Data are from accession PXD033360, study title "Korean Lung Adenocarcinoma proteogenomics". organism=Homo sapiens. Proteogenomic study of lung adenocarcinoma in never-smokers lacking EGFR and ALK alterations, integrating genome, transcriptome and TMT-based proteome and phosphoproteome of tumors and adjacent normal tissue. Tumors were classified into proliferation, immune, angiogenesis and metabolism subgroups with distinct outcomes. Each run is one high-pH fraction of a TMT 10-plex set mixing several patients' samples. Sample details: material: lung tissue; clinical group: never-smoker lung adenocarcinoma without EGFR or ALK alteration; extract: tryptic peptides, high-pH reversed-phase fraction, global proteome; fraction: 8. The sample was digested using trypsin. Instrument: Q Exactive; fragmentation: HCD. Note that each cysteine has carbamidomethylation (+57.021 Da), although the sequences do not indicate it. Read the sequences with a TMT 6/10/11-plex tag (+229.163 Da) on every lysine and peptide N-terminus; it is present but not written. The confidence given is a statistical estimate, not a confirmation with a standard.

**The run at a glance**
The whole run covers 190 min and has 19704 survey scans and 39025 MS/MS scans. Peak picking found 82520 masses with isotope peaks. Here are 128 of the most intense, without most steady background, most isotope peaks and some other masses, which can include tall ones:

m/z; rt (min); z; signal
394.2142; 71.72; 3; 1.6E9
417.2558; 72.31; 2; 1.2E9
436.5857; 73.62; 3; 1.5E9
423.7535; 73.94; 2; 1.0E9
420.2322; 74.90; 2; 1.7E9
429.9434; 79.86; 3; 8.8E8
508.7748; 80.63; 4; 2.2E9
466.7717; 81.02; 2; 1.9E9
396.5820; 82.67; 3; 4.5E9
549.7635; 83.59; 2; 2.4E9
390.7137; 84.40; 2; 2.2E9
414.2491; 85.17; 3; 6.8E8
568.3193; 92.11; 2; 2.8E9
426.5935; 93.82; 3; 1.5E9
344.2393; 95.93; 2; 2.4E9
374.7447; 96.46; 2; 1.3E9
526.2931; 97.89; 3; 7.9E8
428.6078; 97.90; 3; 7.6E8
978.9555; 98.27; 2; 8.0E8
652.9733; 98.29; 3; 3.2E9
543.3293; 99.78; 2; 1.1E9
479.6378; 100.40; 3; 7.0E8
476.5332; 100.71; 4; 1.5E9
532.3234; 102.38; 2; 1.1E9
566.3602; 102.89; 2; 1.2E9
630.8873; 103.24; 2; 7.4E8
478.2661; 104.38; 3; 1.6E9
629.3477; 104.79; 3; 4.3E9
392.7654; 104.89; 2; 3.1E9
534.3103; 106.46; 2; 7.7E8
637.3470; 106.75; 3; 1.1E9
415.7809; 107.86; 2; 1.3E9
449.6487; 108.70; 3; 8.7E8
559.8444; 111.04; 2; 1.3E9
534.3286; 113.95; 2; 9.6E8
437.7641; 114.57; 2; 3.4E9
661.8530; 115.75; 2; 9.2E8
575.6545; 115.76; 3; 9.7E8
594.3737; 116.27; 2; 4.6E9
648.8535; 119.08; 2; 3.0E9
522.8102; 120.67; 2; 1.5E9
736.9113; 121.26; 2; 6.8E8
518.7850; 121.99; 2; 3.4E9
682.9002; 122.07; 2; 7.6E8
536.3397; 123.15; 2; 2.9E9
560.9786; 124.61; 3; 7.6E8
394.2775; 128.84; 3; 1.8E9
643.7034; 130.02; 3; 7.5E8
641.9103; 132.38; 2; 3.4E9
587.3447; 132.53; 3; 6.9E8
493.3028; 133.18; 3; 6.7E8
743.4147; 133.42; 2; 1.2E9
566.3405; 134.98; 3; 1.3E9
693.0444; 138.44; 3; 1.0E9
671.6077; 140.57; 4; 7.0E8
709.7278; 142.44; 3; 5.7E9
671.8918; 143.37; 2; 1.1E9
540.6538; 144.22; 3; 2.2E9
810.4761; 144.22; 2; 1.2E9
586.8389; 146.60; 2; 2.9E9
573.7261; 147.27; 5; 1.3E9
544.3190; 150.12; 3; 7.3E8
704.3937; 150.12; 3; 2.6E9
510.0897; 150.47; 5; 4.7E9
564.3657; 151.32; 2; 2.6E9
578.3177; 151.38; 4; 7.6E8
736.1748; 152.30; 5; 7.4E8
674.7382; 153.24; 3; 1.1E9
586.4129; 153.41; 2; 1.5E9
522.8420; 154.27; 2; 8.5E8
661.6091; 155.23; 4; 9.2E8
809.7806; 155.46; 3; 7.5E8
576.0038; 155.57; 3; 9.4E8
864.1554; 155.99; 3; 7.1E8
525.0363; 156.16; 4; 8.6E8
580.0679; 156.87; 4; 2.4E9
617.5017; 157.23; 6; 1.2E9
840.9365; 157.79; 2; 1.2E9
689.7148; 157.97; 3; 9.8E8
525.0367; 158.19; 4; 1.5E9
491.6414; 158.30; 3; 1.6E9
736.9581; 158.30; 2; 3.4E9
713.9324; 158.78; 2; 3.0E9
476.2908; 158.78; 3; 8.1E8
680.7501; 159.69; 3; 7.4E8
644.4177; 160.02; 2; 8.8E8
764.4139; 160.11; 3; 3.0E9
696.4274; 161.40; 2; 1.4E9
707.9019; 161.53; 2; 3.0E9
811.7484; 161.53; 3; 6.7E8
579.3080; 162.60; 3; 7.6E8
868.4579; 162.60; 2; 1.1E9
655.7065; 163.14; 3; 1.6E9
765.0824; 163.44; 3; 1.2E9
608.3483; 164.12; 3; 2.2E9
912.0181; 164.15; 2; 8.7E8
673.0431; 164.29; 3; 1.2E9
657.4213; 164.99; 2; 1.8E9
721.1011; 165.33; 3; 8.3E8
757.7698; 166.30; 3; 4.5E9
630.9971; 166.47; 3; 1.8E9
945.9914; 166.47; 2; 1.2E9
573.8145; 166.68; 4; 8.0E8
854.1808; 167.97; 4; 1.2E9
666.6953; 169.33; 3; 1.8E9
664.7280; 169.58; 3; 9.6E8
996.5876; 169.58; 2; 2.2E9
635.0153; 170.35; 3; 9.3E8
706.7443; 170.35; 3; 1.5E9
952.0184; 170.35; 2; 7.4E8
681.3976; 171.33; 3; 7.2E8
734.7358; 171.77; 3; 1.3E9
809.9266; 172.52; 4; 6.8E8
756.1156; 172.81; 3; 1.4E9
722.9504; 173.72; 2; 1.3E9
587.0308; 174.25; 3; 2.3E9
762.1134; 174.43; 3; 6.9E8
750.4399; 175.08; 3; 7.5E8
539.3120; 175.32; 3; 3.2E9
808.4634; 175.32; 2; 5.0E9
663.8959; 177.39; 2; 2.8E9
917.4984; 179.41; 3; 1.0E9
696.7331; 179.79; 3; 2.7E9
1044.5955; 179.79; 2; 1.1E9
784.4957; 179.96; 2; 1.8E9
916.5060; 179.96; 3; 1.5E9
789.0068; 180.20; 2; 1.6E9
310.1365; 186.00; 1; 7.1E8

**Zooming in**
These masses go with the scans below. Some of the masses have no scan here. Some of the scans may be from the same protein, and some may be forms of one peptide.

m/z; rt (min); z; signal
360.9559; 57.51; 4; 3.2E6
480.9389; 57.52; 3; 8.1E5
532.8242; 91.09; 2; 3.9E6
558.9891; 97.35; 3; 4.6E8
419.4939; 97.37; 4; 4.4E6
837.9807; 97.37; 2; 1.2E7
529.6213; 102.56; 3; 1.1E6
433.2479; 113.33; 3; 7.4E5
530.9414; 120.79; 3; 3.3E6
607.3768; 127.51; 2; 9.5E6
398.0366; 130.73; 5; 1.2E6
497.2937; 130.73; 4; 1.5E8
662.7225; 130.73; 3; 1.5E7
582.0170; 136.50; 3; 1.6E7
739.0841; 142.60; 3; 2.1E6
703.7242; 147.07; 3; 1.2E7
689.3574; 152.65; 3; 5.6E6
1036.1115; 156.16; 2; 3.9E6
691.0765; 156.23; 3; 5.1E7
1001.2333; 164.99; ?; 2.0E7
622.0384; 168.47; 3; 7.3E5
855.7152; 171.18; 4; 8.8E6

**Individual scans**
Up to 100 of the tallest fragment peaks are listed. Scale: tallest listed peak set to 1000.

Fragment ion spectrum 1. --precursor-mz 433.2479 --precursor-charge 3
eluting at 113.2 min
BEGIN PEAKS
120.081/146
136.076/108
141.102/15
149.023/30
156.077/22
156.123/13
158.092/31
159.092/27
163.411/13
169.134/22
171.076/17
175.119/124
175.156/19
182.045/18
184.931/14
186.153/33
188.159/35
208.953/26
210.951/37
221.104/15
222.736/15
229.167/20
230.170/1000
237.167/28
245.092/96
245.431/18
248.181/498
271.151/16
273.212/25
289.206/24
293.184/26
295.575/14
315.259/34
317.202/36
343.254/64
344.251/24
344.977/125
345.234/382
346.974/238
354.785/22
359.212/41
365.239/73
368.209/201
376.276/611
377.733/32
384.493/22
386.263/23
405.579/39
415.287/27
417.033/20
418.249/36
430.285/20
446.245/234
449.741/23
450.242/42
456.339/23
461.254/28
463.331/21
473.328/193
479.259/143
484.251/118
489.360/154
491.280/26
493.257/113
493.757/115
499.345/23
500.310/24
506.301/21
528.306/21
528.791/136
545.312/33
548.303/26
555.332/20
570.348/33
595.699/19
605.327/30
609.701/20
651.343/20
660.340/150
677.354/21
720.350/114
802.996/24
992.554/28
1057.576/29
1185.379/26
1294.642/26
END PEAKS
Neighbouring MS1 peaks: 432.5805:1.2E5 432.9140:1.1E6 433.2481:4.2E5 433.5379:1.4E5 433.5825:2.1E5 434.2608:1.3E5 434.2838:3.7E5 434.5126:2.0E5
Matches: not identified

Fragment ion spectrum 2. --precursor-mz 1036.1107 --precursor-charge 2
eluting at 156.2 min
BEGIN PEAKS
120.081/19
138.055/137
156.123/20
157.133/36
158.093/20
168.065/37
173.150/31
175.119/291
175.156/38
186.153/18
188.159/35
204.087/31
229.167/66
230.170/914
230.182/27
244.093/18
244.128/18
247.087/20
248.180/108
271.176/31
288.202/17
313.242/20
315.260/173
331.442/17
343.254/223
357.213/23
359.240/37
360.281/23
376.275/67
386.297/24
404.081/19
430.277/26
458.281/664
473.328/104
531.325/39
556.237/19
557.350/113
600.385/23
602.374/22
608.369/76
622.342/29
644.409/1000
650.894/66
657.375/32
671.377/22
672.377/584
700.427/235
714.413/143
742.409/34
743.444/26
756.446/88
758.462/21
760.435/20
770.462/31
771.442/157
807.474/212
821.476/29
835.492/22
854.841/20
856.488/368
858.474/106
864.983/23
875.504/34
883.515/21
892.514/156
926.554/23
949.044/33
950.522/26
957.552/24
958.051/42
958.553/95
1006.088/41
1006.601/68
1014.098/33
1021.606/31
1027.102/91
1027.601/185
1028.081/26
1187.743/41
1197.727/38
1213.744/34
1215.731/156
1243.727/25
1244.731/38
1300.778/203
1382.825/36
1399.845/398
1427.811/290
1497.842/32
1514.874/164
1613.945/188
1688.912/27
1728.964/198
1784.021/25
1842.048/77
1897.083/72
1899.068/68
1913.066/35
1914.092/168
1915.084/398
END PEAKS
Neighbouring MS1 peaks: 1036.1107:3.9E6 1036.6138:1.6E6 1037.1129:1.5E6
Matches:
1) IDVDVSKPDLTAALR: 0.99
Protein: Vimentin (VIM, P08670)
Marked peaks: {"158.093": "y1-NH3", "175.119": "y1", "230.170": "intact tag", "244.128": "int(TAA)", "271.176": "y2-NH3", "288.202": "y2", "315.260": "a1", "343.254": "b1", "357.213": "int(LTAA)", "359.240": "y3", "430.277": "y4", "458.281": "b2", "531.325": "y5", "557.350": "b3", "608.369": "b7++", "644.409": "y6", "650.894": "y10++", "657.375": "int(SKPD)", "672.377": "b4", "700.427": "y11++", "714.413": "b9++", "742.409": "y7-NH3", "743.444": "a5", "771.442": "b5", "807.474": "y13++", "821.476": "b11++", "856.488": "y8", "858.474": "b6", "864.983": "y14++", "883.515": "b13-H2O++", "892.514": "b13++", "1027.102": "prec-H2O++", "1027.601": "prec-NH3++", "1187.743": "a7", "1197.727": "b7-H2O", "1213.744": "y9", "1215.731": "b7", "1300.778": "y10", "1382.825": "y11-NH3", "1399.845": "y11", "1427.811": "b9", "1497.842": "y12-NH3", "1514.874": "y12", "1613.945": "y13", "1728.964": "y14", "1784.021": "b13"}

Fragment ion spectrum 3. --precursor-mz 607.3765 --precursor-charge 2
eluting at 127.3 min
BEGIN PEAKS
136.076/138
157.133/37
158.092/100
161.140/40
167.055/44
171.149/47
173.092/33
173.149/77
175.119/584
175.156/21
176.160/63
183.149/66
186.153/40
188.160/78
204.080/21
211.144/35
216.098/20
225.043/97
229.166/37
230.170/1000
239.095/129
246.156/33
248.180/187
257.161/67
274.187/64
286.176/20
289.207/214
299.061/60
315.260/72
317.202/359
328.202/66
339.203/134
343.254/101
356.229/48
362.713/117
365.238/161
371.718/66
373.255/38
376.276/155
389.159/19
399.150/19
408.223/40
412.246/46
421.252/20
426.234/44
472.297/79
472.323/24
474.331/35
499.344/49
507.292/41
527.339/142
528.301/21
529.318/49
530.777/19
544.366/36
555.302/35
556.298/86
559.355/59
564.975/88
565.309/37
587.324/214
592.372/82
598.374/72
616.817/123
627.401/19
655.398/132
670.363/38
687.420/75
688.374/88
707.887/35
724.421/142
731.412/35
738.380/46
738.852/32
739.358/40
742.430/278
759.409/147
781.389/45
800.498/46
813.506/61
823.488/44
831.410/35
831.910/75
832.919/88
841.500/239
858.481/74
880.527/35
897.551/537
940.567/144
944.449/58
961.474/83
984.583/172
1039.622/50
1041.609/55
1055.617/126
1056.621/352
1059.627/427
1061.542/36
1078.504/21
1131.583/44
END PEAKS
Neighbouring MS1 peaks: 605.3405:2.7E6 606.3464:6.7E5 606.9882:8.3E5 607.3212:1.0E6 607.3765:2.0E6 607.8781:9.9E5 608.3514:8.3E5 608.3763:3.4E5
Matches:
1) SPLQSVVVR: 0.99
Protein: Thyroid hormone receptor-associated protein 3 (THRAP3, Q9Y2W1)
Marked peaks: {"158.092": "y1-NH3", "175.119": "y1", "230.170": "intact tag", "257.161": "y2-NH3", "274.187": "y2", "286.176": "int(SVV)", "289.207": "a1", "317.202": "b1", "339.203": "int(PLQ)", "356.229": "y3-NH3", "373.255": "y3", "426.234": "int(PLQS)", "472.323": "y4", "499.344": "a3", "527.339": "b3", "559.355": "y5", "598.374": "prec-H2O++", "627.401": "a4", "655.398": "b4", "687.420": "y6", "724.421": "b5-H2O", "742.430": "b5", "800.498": "y7", "813.506": "a6", "823.488": "b6-H2O", "841.500": "b6", "880.527": "y8-NH3", "897.551": "y8", "940.567": "b7"}

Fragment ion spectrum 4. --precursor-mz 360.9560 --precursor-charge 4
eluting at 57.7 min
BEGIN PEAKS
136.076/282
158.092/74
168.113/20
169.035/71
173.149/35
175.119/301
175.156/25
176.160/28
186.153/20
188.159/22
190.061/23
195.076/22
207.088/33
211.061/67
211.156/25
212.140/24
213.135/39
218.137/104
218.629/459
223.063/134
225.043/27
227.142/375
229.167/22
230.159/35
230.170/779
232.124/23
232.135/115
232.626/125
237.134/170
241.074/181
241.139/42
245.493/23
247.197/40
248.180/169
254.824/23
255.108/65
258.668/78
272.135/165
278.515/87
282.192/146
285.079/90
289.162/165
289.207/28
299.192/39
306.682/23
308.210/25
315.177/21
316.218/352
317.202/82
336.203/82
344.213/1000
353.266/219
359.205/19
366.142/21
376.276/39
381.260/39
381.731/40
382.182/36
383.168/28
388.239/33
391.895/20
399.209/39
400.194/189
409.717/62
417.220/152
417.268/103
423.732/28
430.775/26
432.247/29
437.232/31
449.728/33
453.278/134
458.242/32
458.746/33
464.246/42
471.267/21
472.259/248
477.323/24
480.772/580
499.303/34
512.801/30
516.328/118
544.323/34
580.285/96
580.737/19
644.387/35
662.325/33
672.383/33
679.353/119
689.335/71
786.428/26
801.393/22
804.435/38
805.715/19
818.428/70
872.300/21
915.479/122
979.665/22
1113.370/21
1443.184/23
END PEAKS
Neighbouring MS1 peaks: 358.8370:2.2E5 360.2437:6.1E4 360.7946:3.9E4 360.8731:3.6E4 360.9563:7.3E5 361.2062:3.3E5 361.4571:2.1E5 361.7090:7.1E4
Matches:
1) NHPR[Dimethyl]VYQNR: 0.90
Protein: Thyroid hormone receptor-associated protein 3 (THRAP3, Q9Y2W1)
Marked peaks: {"136.076": "imm Y", "158.092": "y1-NH3", "175.119": "y1", "230.170": "intact tag", "232.135": "b2-H2O++", "232.626": "b2-NH3++", "241.139": "b2++", "254.824": "b4+++", "272.135": "y2-NH3", "282.192": "int(PR[Dimethyl])", "289.162": "y2", "316.218": "a1", "344.213": "b1", "381.260": "int(PR[Dimethyl]V)", "381.731": "b4++", "399.209": "y3-H2O", "400.194": "y3-NH3", "417.220": "y3", "423.732": "y6-NH3++", "432.247": "y6++", "453.278": "a2", "464.246": "b2-NH3", "472.259": "y7-NH3++", "480.772": "y7++", "512.801": "b6++", "544.323": "int(PR[Dimethyl]VY)", "580.285": "y4", "662.325": "y5-NH3", "672.383": "int(PR[Dimethyl]VYQ)", "679.353": "y5", "786.428": "int(PR[Dimethyl]VYQN)"}

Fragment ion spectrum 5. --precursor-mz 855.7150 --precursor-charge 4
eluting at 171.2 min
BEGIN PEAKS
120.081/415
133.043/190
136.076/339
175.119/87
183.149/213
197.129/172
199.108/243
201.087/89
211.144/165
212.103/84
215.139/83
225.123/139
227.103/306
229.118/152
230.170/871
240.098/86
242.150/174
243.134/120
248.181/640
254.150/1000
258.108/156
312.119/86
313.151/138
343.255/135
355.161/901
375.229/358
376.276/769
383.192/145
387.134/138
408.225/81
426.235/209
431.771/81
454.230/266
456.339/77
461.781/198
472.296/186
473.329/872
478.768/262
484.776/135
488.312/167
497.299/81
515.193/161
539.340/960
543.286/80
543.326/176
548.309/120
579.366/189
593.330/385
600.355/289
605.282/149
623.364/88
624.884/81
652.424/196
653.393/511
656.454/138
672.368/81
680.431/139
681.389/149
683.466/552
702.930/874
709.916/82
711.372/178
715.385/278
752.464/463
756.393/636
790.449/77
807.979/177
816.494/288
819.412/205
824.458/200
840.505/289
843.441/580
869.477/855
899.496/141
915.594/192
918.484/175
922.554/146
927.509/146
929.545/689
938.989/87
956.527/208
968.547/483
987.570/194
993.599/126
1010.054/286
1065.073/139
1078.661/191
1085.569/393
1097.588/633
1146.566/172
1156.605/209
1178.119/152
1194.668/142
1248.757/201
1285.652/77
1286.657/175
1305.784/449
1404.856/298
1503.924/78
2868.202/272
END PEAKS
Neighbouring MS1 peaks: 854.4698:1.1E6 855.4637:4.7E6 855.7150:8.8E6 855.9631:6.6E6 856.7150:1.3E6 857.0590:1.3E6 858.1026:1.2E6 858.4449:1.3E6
Matches: no reliable match

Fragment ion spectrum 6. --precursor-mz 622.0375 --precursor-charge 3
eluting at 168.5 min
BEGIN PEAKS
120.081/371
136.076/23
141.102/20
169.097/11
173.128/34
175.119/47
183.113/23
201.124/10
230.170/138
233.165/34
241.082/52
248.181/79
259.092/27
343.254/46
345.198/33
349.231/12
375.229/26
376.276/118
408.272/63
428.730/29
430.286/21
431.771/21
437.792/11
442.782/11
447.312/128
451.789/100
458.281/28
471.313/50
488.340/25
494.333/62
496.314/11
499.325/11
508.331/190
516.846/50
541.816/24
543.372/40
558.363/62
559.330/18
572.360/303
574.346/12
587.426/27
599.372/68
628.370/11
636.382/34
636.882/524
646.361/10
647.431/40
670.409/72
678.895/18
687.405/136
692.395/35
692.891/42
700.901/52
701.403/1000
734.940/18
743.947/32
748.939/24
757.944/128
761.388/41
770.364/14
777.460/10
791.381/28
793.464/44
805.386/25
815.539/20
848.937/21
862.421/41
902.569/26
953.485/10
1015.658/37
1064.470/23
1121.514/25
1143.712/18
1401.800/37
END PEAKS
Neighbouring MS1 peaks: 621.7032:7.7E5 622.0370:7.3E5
Matches:
1) KVESLQEEIAFL: 0.90
Protein: Vimentin (VIM, P08670)
Marked peaks: {"120.081": "imm F", "173.128": "int(SL-CO)", "183.113": "int(SL-H2O)", "201.124": "int(SL)", "230.170": "intact tag", "241.082": "int(EE-H2O)", "259.092": "int(EE)", "408.272": "b3++", "442.782": "b4-H2O++", "451.789": "b4++", "499.325": "b5-H2O++", "508.331": "b5++", "572.360": "b6++", "587.426": "b1", "628.370": "b7-NH3++", "636.882": "b7++", "692.395": "b8-H2O++", "692.891": "b8-NH3++", "701.403": "b8++", "748.939": "b9-H2O++", "757.944": "b9++", "793.464": "b10++", "815.539": "b3", "902.569": "b4", "1015.658": "b5", "1143.712": "b6", "1401.800": "b8"}

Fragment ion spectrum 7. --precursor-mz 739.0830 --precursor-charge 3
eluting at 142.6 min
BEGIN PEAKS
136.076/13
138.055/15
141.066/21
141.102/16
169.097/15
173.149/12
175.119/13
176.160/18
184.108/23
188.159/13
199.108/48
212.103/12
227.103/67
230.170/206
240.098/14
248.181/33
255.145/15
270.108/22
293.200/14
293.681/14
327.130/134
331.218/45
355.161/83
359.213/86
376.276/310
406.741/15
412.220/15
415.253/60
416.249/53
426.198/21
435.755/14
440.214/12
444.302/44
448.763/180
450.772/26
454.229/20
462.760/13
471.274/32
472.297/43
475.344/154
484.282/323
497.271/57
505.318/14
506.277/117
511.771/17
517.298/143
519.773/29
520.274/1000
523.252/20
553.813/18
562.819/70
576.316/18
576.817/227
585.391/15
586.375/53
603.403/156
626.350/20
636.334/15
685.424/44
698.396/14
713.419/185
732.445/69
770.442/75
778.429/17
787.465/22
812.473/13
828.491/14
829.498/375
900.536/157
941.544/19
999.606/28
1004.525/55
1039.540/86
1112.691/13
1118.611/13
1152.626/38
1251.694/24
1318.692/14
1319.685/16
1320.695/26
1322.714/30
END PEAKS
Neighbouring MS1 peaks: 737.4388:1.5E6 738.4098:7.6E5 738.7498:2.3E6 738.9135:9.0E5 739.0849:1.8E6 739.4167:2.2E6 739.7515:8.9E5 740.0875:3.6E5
Matches:
1) WTPVGM[Oxidation]ADLVAPEQVK: 0.90
Protein: Cyclin-G-associated kinase (GAK, O14976)
Marked peaks: {"230.170": "intact tag", "355.161": "int(PEQ)", "376.276": "y1", "406.741": "y5-NH3++", "415.253": "y5++", "416.249": "b1", "426.198": "int(APEQ)", "450.772": "y6++", "454.229": "int(PEQV)", "475.344": "y2", "517.298": "b2", "585.391": "y3-H2O", "586.375": "y3-NH3", "603.403": "y3", "685.424": "a4", "713.419": "b4", "732.445": "y4", "770.442": "b5", "812.473": "y5-NH3", "829.498": "y5", "900.536": "y6", "999.606": "y7", "1039.540": "b8-CH4SO", "1112.691": "y8", "1152.626": "b9-CH4SO", "1251.694": "b10-CH4SO"}

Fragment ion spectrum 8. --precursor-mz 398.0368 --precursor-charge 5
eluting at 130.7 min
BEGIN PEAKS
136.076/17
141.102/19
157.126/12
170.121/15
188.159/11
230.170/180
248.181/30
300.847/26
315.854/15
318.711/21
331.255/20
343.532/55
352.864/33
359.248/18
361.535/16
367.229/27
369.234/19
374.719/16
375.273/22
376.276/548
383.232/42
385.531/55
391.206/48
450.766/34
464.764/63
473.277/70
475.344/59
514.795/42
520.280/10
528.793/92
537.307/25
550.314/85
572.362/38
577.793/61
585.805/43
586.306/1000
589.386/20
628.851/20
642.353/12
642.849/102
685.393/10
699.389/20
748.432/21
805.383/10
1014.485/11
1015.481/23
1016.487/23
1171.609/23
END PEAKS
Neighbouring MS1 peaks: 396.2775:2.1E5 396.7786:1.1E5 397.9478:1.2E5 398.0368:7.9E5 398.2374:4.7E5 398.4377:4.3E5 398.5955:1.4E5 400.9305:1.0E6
Matches:
1) HLREYQDLLNVK: 0.99
Protein: Vimentin (VIM, P08670) (or a close relative)
Marked peaks: {"136.076": "imm Y", "230.170": "intact tag", "318.711": "b3++", "352.864": "b6+++", "359.248": "y1-NH3", "367.229": "b1", "374.719": "b4-NH3++", "376.276": "y1", "383.232": "b4++", "391.206": "b7+++", "464.764": "b5++", "475.344": "y2", "520.280": "b6-NH3++", "528.793": "b6++", "572.362": "y3-NH3", "577.793": "b7-NH3++", "586.306": "b7++", "589.386": "y3", "642.849": "b8++", "699.389": "b9++", "748.432": "b4-NH3", "1171.609": "b7"}

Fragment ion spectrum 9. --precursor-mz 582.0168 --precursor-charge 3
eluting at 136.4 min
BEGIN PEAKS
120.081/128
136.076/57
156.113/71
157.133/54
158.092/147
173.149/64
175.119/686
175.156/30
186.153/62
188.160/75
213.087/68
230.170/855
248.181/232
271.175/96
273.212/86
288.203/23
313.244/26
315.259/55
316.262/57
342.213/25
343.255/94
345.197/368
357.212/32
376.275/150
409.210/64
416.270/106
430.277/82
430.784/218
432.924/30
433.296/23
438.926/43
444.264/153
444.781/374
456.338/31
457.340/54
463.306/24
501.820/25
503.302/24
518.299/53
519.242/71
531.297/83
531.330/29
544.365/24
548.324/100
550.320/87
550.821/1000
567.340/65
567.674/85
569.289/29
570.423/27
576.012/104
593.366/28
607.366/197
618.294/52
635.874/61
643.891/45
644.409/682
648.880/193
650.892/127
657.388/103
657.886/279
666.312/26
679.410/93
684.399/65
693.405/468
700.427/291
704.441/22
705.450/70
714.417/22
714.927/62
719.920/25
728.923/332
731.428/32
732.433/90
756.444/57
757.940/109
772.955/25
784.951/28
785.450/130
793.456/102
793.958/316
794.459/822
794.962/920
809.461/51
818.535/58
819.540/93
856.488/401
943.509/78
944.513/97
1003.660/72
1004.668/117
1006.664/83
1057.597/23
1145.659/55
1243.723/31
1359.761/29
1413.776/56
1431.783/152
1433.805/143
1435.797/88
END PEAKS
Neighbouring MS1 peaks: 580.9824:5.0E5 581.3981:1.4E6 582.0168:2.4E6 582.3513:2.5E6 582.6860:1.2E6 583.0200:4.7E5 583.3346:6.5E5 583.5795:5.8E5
Relative to scan 2, this peptide measures about 327.18 Da lighter. Recurring here: that scan's y1, y2, y4, y5, y6, y8, y10++ and y11++. Shifted by that mass, divided by the ion's charge: scan 2's b4 to 345.197 (b1 here), b5 to 444.264 (b2 here), b6 to 531.297 (b3 here), b7++ to 444.781 (b4++ here), b9++ to 550.821 (b6++ here).
Matches:
1) DVSKPDLTAALR: 0.99
Protein: Vimentin (VIM, P08670)
Marked peaks: {"158.092": "y1-NH3", "175.119": "y1", "213.087": "int(PD)", "230.170": "intact tag", "271.175": "y2-NH3", "288.203": "y2", "342.213": "y3-NH3", "345.197": "b1", "357.212": "int(LTAA)", "416.270": "a2", "430.277": "y4", "444.264": "b2", "444.781": "b4++", "503.302": "a3", "531.297": "b3", "531.330": "y5", "544.365": "int(VSK)", "550.821": "b6++", "569.289": "int(PDLTAA)", "576.012": "prec-H2O+++", "607.366": "b7++", "644.409": "y6", "648.880": "b8-H2O++", "650.892": "y10++", "657.886": "b8++", "684.399": "b9-H2O++", "693.405": "b9++", "700.427": "y11++", "719.920": "b10-H2O++", "728.923": "b10++", "856.488": "y8"}

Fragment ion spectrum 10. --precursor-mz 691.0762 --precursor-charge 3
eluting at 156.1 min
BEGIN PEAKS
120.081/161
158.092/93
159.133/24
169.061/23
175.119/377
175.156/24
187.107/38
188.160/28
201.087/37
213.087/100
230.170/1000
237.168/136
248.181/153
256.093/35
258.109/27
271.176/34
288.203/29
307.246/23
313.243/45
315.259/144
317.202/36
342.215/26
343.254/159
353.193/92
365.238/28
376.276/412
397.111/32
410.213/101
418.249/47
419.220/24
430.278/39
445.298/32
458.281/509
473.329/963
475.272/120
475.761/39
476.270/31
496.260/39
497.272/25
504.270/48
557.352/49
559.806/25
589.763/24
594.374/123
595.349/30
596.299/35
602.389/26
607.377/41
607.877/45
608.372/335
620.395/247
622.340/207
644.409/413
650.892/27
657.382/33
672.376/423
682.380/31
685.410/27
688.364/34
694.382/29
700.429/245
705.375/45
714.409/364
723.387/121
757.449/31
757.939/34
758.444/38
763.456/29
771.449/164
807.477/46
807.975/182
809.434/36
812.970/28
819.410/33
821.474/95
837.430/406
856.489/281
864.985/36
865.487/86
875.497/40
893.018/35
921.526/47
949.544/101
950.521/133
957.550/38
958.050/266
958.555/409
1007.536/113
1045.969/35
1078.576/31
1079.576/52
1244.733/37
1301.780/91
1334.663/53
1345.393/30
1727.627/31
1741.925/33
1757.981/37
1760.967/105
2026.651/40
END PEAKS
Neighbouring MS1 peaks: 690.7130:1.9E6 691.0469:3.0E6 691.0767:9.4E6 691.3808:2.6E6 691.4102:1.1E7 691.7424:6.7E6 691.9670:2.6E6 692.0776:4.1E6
Same neutral mass as scan 2, in a different charge state and at about the same time. The peaks in common include that scan's y2, y4, y6, y8, y10++, y11++, y13++ and y14++.
Matches:
1) IDVDVSKPDLTAALR: 0.99
Protein: Vimentin (VIM, P08670)
Marked peaks: {"158.092": "y1-NH3", "175.119": "y1", "230.170": "intact tag", "271.176": "y2-NH3", "288.203": "y2", "315.259": "a1", "342.215": "y3-NH3", "343.254": "b1", "430.278": "y4", "458.281": "b2", "557.352": "b3", "607.377": "y9++", "607.877": "y9++ iso1", "608.372": "b7++", "644.409": "y6", "650.892": "y10++", "672.376": "b4", "700.429": "y11++", "714.409": "b9++", "757.939": "y12++", "758.444": "y12++ iso1", "771.449": "b5", "807.477": "y13++", "812.970": "b11-NH3++", "821.474": "b11++", "856.489": "y8", "864.985": "y14++"}

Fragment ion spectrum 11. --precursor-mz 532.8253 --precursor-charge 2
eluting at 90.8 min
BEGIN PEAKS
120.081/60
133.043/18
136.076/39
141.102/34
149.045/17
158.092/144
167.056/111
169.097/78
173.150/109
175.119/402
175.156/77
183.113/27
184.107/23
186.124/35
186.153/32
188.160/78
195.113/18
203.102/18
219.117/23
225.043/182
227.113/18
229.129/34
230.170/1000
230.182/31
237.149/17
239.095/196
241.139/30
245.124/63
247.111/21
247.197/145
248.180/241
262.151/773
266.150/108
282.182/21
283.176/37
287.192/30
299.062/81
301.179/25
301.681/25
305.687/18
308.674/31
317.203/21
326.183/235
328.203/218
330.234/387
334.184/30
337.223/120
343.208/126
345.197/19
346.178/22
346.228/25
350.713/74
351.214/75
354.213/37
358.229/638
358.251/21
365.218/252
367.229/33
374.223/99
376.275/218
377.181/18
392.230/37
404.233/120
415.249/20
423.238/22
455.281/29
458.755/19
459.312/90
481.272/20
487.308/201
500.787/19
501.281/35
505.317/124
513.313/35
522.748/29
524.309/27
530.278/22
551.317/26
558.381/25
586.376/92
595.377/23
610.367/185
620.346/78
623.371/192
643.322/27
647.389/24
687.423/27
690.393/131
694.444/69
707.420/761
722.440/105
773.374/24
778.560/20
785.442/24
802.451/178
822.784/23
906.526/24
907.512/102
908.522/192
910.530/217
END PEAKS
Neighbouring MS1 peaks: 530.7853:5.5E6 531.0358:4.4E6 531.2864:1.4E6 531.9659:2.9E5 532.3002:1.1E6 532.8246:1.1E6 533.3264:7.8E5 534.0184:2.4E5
Matches:
1) QPPAVPAR: 0.99
Protein: Disabled homolog 2 (DAB2, P98082)
Marked peaks: {"158.092": "y1-NH3", "175.119": "y1", "229.129": "y2-NH3", "230.170": "intact tag", "266.150": "int(PPA)", "305.687": "y6++", "326.183": "y3-NH3", "330.234": "a1", "343.208": "y3", "354.213": "y7++", "358.229": "b1", "365.218": "int(PPAV)", "455.281": "b2", "513.313": "y5", "524.309": "prec-NH3++", "595.377": "a4", "610.367": "y6", "623.371": "b4", "690.393": "y7-NH3", "694.444": "a5", "707.420": "y7", "722.440": "b5"}

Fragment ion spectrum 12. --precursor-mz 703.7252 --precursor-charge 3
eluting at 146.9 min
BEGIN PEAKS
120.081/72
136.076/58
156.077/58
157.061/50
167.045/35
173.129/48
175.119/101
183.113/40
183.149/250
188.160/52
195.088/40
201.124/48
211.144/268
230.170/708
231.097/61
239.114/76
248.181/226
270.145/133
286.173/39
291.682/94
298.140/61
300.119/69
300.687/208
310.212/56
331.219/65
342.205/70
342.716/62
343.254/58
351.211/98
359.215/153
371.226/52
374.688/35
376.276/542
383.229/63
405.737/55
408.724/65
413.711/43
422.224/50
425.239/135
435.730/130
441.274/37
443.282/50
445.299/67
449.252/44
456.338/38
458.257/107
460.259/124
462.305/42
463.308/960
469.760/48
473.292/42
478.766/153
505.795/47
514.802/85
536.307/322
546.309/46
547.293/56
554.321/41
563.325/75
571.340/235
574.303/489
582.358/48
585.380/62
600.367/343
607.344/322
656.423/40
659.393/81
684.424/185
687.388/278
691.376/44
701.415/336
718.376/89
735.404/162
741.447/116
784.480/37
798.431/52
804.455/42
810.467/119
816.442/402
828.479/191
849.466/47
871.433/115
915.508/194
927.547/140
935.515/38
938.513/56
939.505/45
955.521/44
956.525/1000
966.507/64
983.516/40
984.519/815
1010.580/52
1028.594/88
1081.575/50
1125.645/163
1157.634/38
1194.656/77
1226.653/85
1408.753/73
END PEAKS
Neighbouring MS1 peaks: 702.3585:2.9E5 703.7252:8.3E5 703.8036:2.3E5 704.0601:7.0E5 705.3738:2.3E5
Matches:
1) ETNLD[Dehydrated]SLPLVDTHSK: 0.60
2) ETNLDS[Dehydrated]LPLVDTHSK: 0.30
Protein: Vimentin (VIM, P08670)
Marked peaks, assuming the first: {"173.129": "int(SL-CO)", "183.113": "int(SL-H2O)", "183.149": "int(LP-CO)", "201.124": "int(SL)", "211.144": "int(LP)", "230.170": "intact tag", "239.114": "int(TH)", "291.682": "y3-H2O++", "298.140": "int(LD[Dehydrated]S)", "300.687": "y3++", "310.212": "int(PLV)", "331.219": "a1", "342.205": "y4-H2O++", "351.211": "y4++", "359.215": "b1", "376.276": "y1", "408.724": "y5++", "425.239": "int(PLVD)", "445.299": "y2-H2O", "449.252": "y6-H2O++", "458.257": "y6++", "460.259": "b2", "463.308": "y2", "505.795": "y7-H2O++", "514.802": "y7++", "546.309": "a3", "554.321": "y8-H2O++", "563.325": "y8++", "574.303": "b3", "582.358": "y3-H2O", "600.367": "y3", "659.393": "a4", "687.388": "b4", "701.415": "y4", "798.431": "y5-H2O", "816.442": "y5", "871.433": "b6", "915.508": "y6", "956.525": "a7", "966.507": "b7-H2O", "984.519": "b7", "1010.580": "y7-H2O", "1028.594": "y7", "1081.575": "b8", "1125.645": "y8", "1194.656": "b9", "1408.753": "b11"}

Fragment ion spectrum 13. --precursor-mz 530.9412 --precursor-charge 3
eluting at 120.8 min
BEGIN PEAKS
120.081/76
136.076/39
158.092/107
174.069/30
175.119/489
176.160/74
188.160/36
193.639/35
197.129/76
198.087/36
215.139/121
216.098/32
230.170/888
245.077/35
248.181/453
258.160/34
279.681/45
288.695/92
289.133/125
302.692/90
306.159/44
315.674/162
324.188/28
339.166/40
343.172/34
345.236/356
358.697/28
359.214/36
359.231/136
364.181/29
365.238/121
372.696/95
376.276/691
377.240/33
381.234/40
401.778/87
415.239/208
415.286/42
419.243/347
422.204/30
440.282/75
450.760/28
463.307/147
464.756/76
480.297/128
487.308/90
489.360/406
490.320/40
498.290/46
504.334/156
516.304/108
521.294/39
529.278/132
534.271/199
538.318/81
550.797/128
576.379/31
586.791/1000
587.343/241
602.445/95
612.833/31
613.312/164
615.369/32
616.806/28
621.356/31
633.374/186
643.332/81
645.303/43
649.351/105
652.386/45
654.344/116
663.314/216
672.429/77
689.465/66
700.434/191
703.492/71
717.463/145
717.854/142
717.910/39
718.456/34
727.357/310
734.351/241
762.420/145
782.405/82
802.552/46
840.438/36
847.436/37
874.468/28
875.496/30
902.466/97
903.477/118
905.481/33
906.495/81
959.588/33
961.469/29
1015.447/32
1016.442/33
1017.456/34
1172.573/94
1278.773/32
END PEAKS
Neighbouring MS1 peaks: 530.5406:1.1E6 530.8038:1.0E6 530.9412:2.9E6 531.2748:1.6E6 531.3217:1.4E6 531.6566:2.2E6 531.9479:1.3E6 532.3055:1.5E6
Matches:
1) ERDNLAEDIMR: 0.99
Protein: Vimentin (VIM, P08670)
Marked peaks: {"158.092": "y1-NH3", "175.119": "y1", "230.170": "intact tag", "258.160": "b2++", "289.133": "y2-NH3", "306.159": "y2", "315.674": "b3++", "359.214": "b1", "364.181": "b4-NH3++", "372.696": "b4++", "419.243": "y3", "464.756": "b6++", "498.290": "b2-NH3", "529.278": "b7++", "534.271": "y4", "586.791": "b8++", "613.312": "b3-NH3", "616.806": "y10++", "643.332": "b9++", "645.303": "y5-H2O", "663.314": "y5", "727.357": "b4-NH3", "734.351": "y6", "840.438": "b5-NH3", "847.436": "y7", "961.469": "y8", "1172.573": "b8"}

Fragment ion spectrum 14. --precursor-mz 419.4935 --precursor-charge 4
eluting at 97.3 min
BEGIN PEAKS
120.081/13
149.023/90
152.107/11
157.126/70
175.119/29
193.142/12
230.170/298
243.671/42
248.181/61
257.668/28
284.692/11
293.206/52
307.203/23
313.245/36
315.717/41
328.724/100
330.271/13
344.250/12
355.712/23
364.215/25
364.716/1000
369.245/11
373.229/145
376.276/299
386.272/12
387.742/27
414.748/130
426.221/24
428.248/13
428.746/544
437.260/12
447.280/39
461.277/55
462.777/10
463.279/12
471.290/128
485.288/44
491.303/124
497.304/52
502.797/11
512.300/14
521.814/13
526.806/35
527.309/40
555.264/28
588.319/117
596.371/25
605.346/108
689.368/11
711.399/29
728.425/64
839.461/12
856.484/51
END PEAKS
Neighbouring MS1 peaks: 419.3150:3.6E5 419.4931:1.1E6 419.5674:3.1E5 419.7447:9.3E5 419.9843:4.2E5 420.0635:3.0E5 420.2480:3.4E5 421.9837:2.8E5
Matches:
1) RQVDQLTNDK: 0.99
Protein: Vimentin (VIM, P08670)
Marked peaks: {"230.170": "intact tag", "257.668": "b2++", "307.203": "b3++", "355.712": "b4-H2O++", "364.716": "b4++", "376.276": "y1", "386.272": "b1", "428.746": "b5++", "485.288": "b6++", "491.303": "y2", "497.304": "b2-NH3", "526.806": "b7-H2O++", "527.309": "b7-H2O++ iso1", "588.319": "y3-NH3", "596.371": "b3-NH3", "605.346": "y3", "689.368": "y4-NH3", "711.399": "b4-NH3", "728.425": "b4", "839.461": "b5-NH3", "856.484": "b5"}

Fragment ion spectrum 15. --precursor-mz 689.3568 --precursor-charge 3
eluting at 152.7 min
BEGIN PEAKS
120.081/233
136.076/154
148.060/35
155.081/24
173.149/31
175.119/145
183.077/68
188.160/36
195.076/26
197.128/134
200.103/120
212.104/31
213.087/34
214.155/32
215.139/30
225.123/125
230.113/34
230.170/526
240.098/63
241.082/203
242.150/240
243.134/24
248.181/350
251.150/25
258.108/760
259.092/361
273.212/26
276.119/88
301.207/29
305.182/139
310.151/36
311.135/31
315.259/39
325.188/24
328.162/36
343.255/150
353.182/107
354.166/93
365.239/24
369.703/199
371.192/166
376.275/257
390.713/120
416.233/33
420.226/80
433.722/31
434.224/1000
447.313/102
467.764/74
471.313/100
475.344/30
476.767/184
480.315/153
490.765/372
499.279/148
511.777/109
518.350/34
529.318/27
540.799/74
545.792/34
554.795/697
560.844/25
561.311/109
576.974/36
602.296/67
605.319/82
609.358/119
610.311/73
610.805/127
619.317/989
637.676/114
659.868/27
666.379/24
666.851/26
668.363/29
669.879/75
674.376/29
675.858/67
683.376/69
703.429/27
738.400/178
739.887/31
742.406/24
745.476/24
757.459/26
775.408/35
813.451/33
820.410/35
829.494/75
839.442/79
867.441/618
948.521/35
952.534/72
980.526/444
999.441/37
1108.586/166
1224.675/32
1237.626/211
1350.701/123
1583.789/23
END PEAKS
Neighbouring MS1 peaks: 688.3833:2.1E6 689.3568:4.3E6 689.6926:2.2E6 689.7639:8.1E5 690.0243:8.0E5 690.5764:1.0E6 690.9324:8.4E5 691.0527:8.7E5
Matches:
1) LHEEEIQELQAQIQE: 0.99
Protein: Vimentin (VIM, P08670)
Marked peaks: {"148.060": "y1", "200.103": "int(QA)", "214.155": "int(IQ-CO)", "215.139": "int(EI-CO)", "225.123": "int(EI-H2O)", "230.170": "intact tag", "242.150": "int(IQ)", "243.134": "int(EI)", "258.108": "y2-H2O", "259.092": "y2-NH3", "276.119": "y2", "305.182": "b3++", "315.259": "a1", "328.162": "int(QAQ)", "343.255": "b1", "369.703": "b4++", "371.192": "y3-H2O", "434.224": "b5++", "480.315": "b2", "490.765": "b6++", "545.792": "b7-H2O++", "554.795": "b7++", "609.358": "b3", "610.311": "b8-H2O++", "610.805": "b8-NH3++", "619.317": "b8++", "666.851": "b9-H2O++", "675.858": "b9++", "738.400": "b4", "739.887": "b10++", "775.408": "b11++", "839.442": "b12++", "867.441": "b5", "952.534": "a6", "980.526": "b6", "1108.586": "b7", "1237.626": "b8", "1350.701": "b9"}

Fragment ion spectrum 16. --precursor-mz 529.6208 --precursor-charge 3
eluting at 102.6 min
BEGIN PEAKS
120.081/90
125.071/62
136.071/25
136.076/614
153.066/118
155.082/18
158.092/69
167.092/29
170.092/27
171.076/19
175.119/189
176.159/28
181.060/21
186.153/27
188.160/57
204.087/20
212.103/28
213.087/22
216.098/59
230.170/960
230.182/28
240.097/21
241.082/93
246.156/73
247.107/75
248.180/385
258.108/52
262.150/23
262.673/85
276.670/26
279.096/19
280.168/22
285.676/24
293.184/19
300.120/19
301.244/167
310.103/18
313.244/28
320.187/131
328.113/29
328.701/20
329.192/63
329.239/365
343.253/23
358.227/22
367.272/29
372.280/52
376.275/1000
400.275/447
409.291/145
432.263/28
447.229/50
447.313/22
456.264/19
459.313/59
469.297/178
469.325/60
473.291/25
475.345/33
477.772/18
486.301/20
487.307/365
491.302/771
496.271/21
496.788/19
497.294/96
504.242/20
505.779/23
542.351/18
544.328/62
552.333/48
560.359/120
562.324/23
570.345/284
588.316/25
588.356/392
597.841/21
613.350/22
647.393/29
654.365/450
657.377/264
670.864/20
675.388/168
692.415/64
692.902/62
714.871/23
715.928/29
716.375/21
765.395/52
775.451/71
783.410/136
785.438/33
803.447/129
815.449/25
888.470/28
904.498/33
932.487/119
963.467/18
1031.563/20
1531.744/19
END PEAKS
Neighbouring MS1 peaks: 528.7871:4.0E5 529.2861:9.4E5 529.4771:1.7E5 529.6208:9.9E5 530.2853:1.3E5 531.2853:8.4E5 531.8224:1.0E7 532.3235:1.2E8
Matches:
1) VASTSQEYDK isolated at M+1: 0.99
Protein: Cyclin-G-associated kinase (GAK, O14976)
Marked peaks: {"136.076": "imm Y", "216.098": "int(SQ)", "230.170": "intact tag", "240.097": "int(QE-H2O)", "246.156": "y2++", "258.108": "int(QE)", "279.096": "int(YD)", "301.244": "a1", "329.239": "b1", "372.280": "a2", "376.275": "y1", "400.275": "b2", "447.229": "y5-H2O++", "459.313": "a3", "469.297": "b3-H2O", "473.291": "y2-H2O", "487.307": "b3", "491.302": "y2", "560.359": "a4", "570.345": "b4-H2O", "588.356": "b4", "647.393": "a5", "654.365": "y3", "657.377": "b5-H2O", "675.388": "b5", "765.395": "y4-H2O", "775.451": "a6", "783.410": "y4", "785.438": "b6-H2O", "803.447": "b6", "904.498": "a7", "932.487": "b7"}

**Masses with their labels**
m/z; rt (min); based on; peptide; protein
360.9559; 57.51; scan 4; NHPR[Dimethyl]VYQNR; THRAP3
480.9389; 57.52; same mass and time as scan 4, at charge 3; NHPR[Dimethyl]VYQNR; THRAP3
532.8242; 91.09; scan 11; QPPAVPAR; DAB2
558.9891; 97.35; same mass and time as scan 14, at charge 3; RQVDQLTNDK; VIM
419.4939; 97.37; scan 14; RQVDQLTNDK; VIM
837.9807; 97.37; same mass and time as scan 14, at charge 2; RQVDQLTNDK; VIM
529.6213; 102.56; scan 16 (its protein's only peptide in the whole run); VASTSQEYDK isolated at M+1; GAK (rests on one peptide)
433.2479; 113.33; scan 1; not assigned; -
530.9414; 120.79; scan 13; ERDNLAEDIMR; VIM
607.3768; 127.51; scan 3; SPLQSVVVR; THRAP3
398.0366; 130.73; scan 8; HLREYQDLLNVK; VIM (or a close relative)
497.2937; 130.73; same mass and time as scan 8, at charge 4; HLREYQDLLNVK; VIM (or a close relative)
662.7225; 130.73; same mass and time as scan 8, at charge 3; HLREYQDLLNVK; VIM (or a close relative)
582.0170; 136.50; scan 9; DVSKPDLTAALR; VIM
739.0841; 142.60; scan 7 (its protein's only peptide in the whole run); WTPVGM[Oxidation]ADLVAPEQVK; GAK (rests on one peptide)
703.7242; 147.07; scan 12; ETNLD[Dehydrated]SLPLVDTHSK (site uncertain); VIM
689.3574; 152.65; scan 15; LHEEEIQELQAQIQE; VIM
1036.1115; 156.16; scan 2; IDVDVSKPDLTAALR; VIM
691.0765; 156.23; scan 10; IDVDVSKPDLTAALR; VIM
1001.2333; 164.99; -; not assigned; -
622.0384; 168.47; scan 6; KVESLQEEIAFL; VIM
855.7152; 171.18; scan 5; not assigned; -

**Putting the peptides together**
- Scans 2, 6, 8, 9, 10, 12, 13, 14 and 15: 8 peptides of Vimentin (VIM, P08670). These scans cover residues 159-168, 174-184, 223-234, 237-251, 256-270, 379-390 and 425-439 of its 466 residues. 1 of the peptides could also come from a close relative.
- Scans 3 and 4: 2 peptides of Thyroid hormone receptor-associated protein 3 (THRAP3, Q9Y2W1). These scans cover residues 63-71 and 253-261 of its 955 residues.
- Scans 7 and 16: 2 peptides of Cyclin-G-associated kinase (GAK, O14976). These scans cover residues 608-617 and 1249-1264 of its 1311 residues.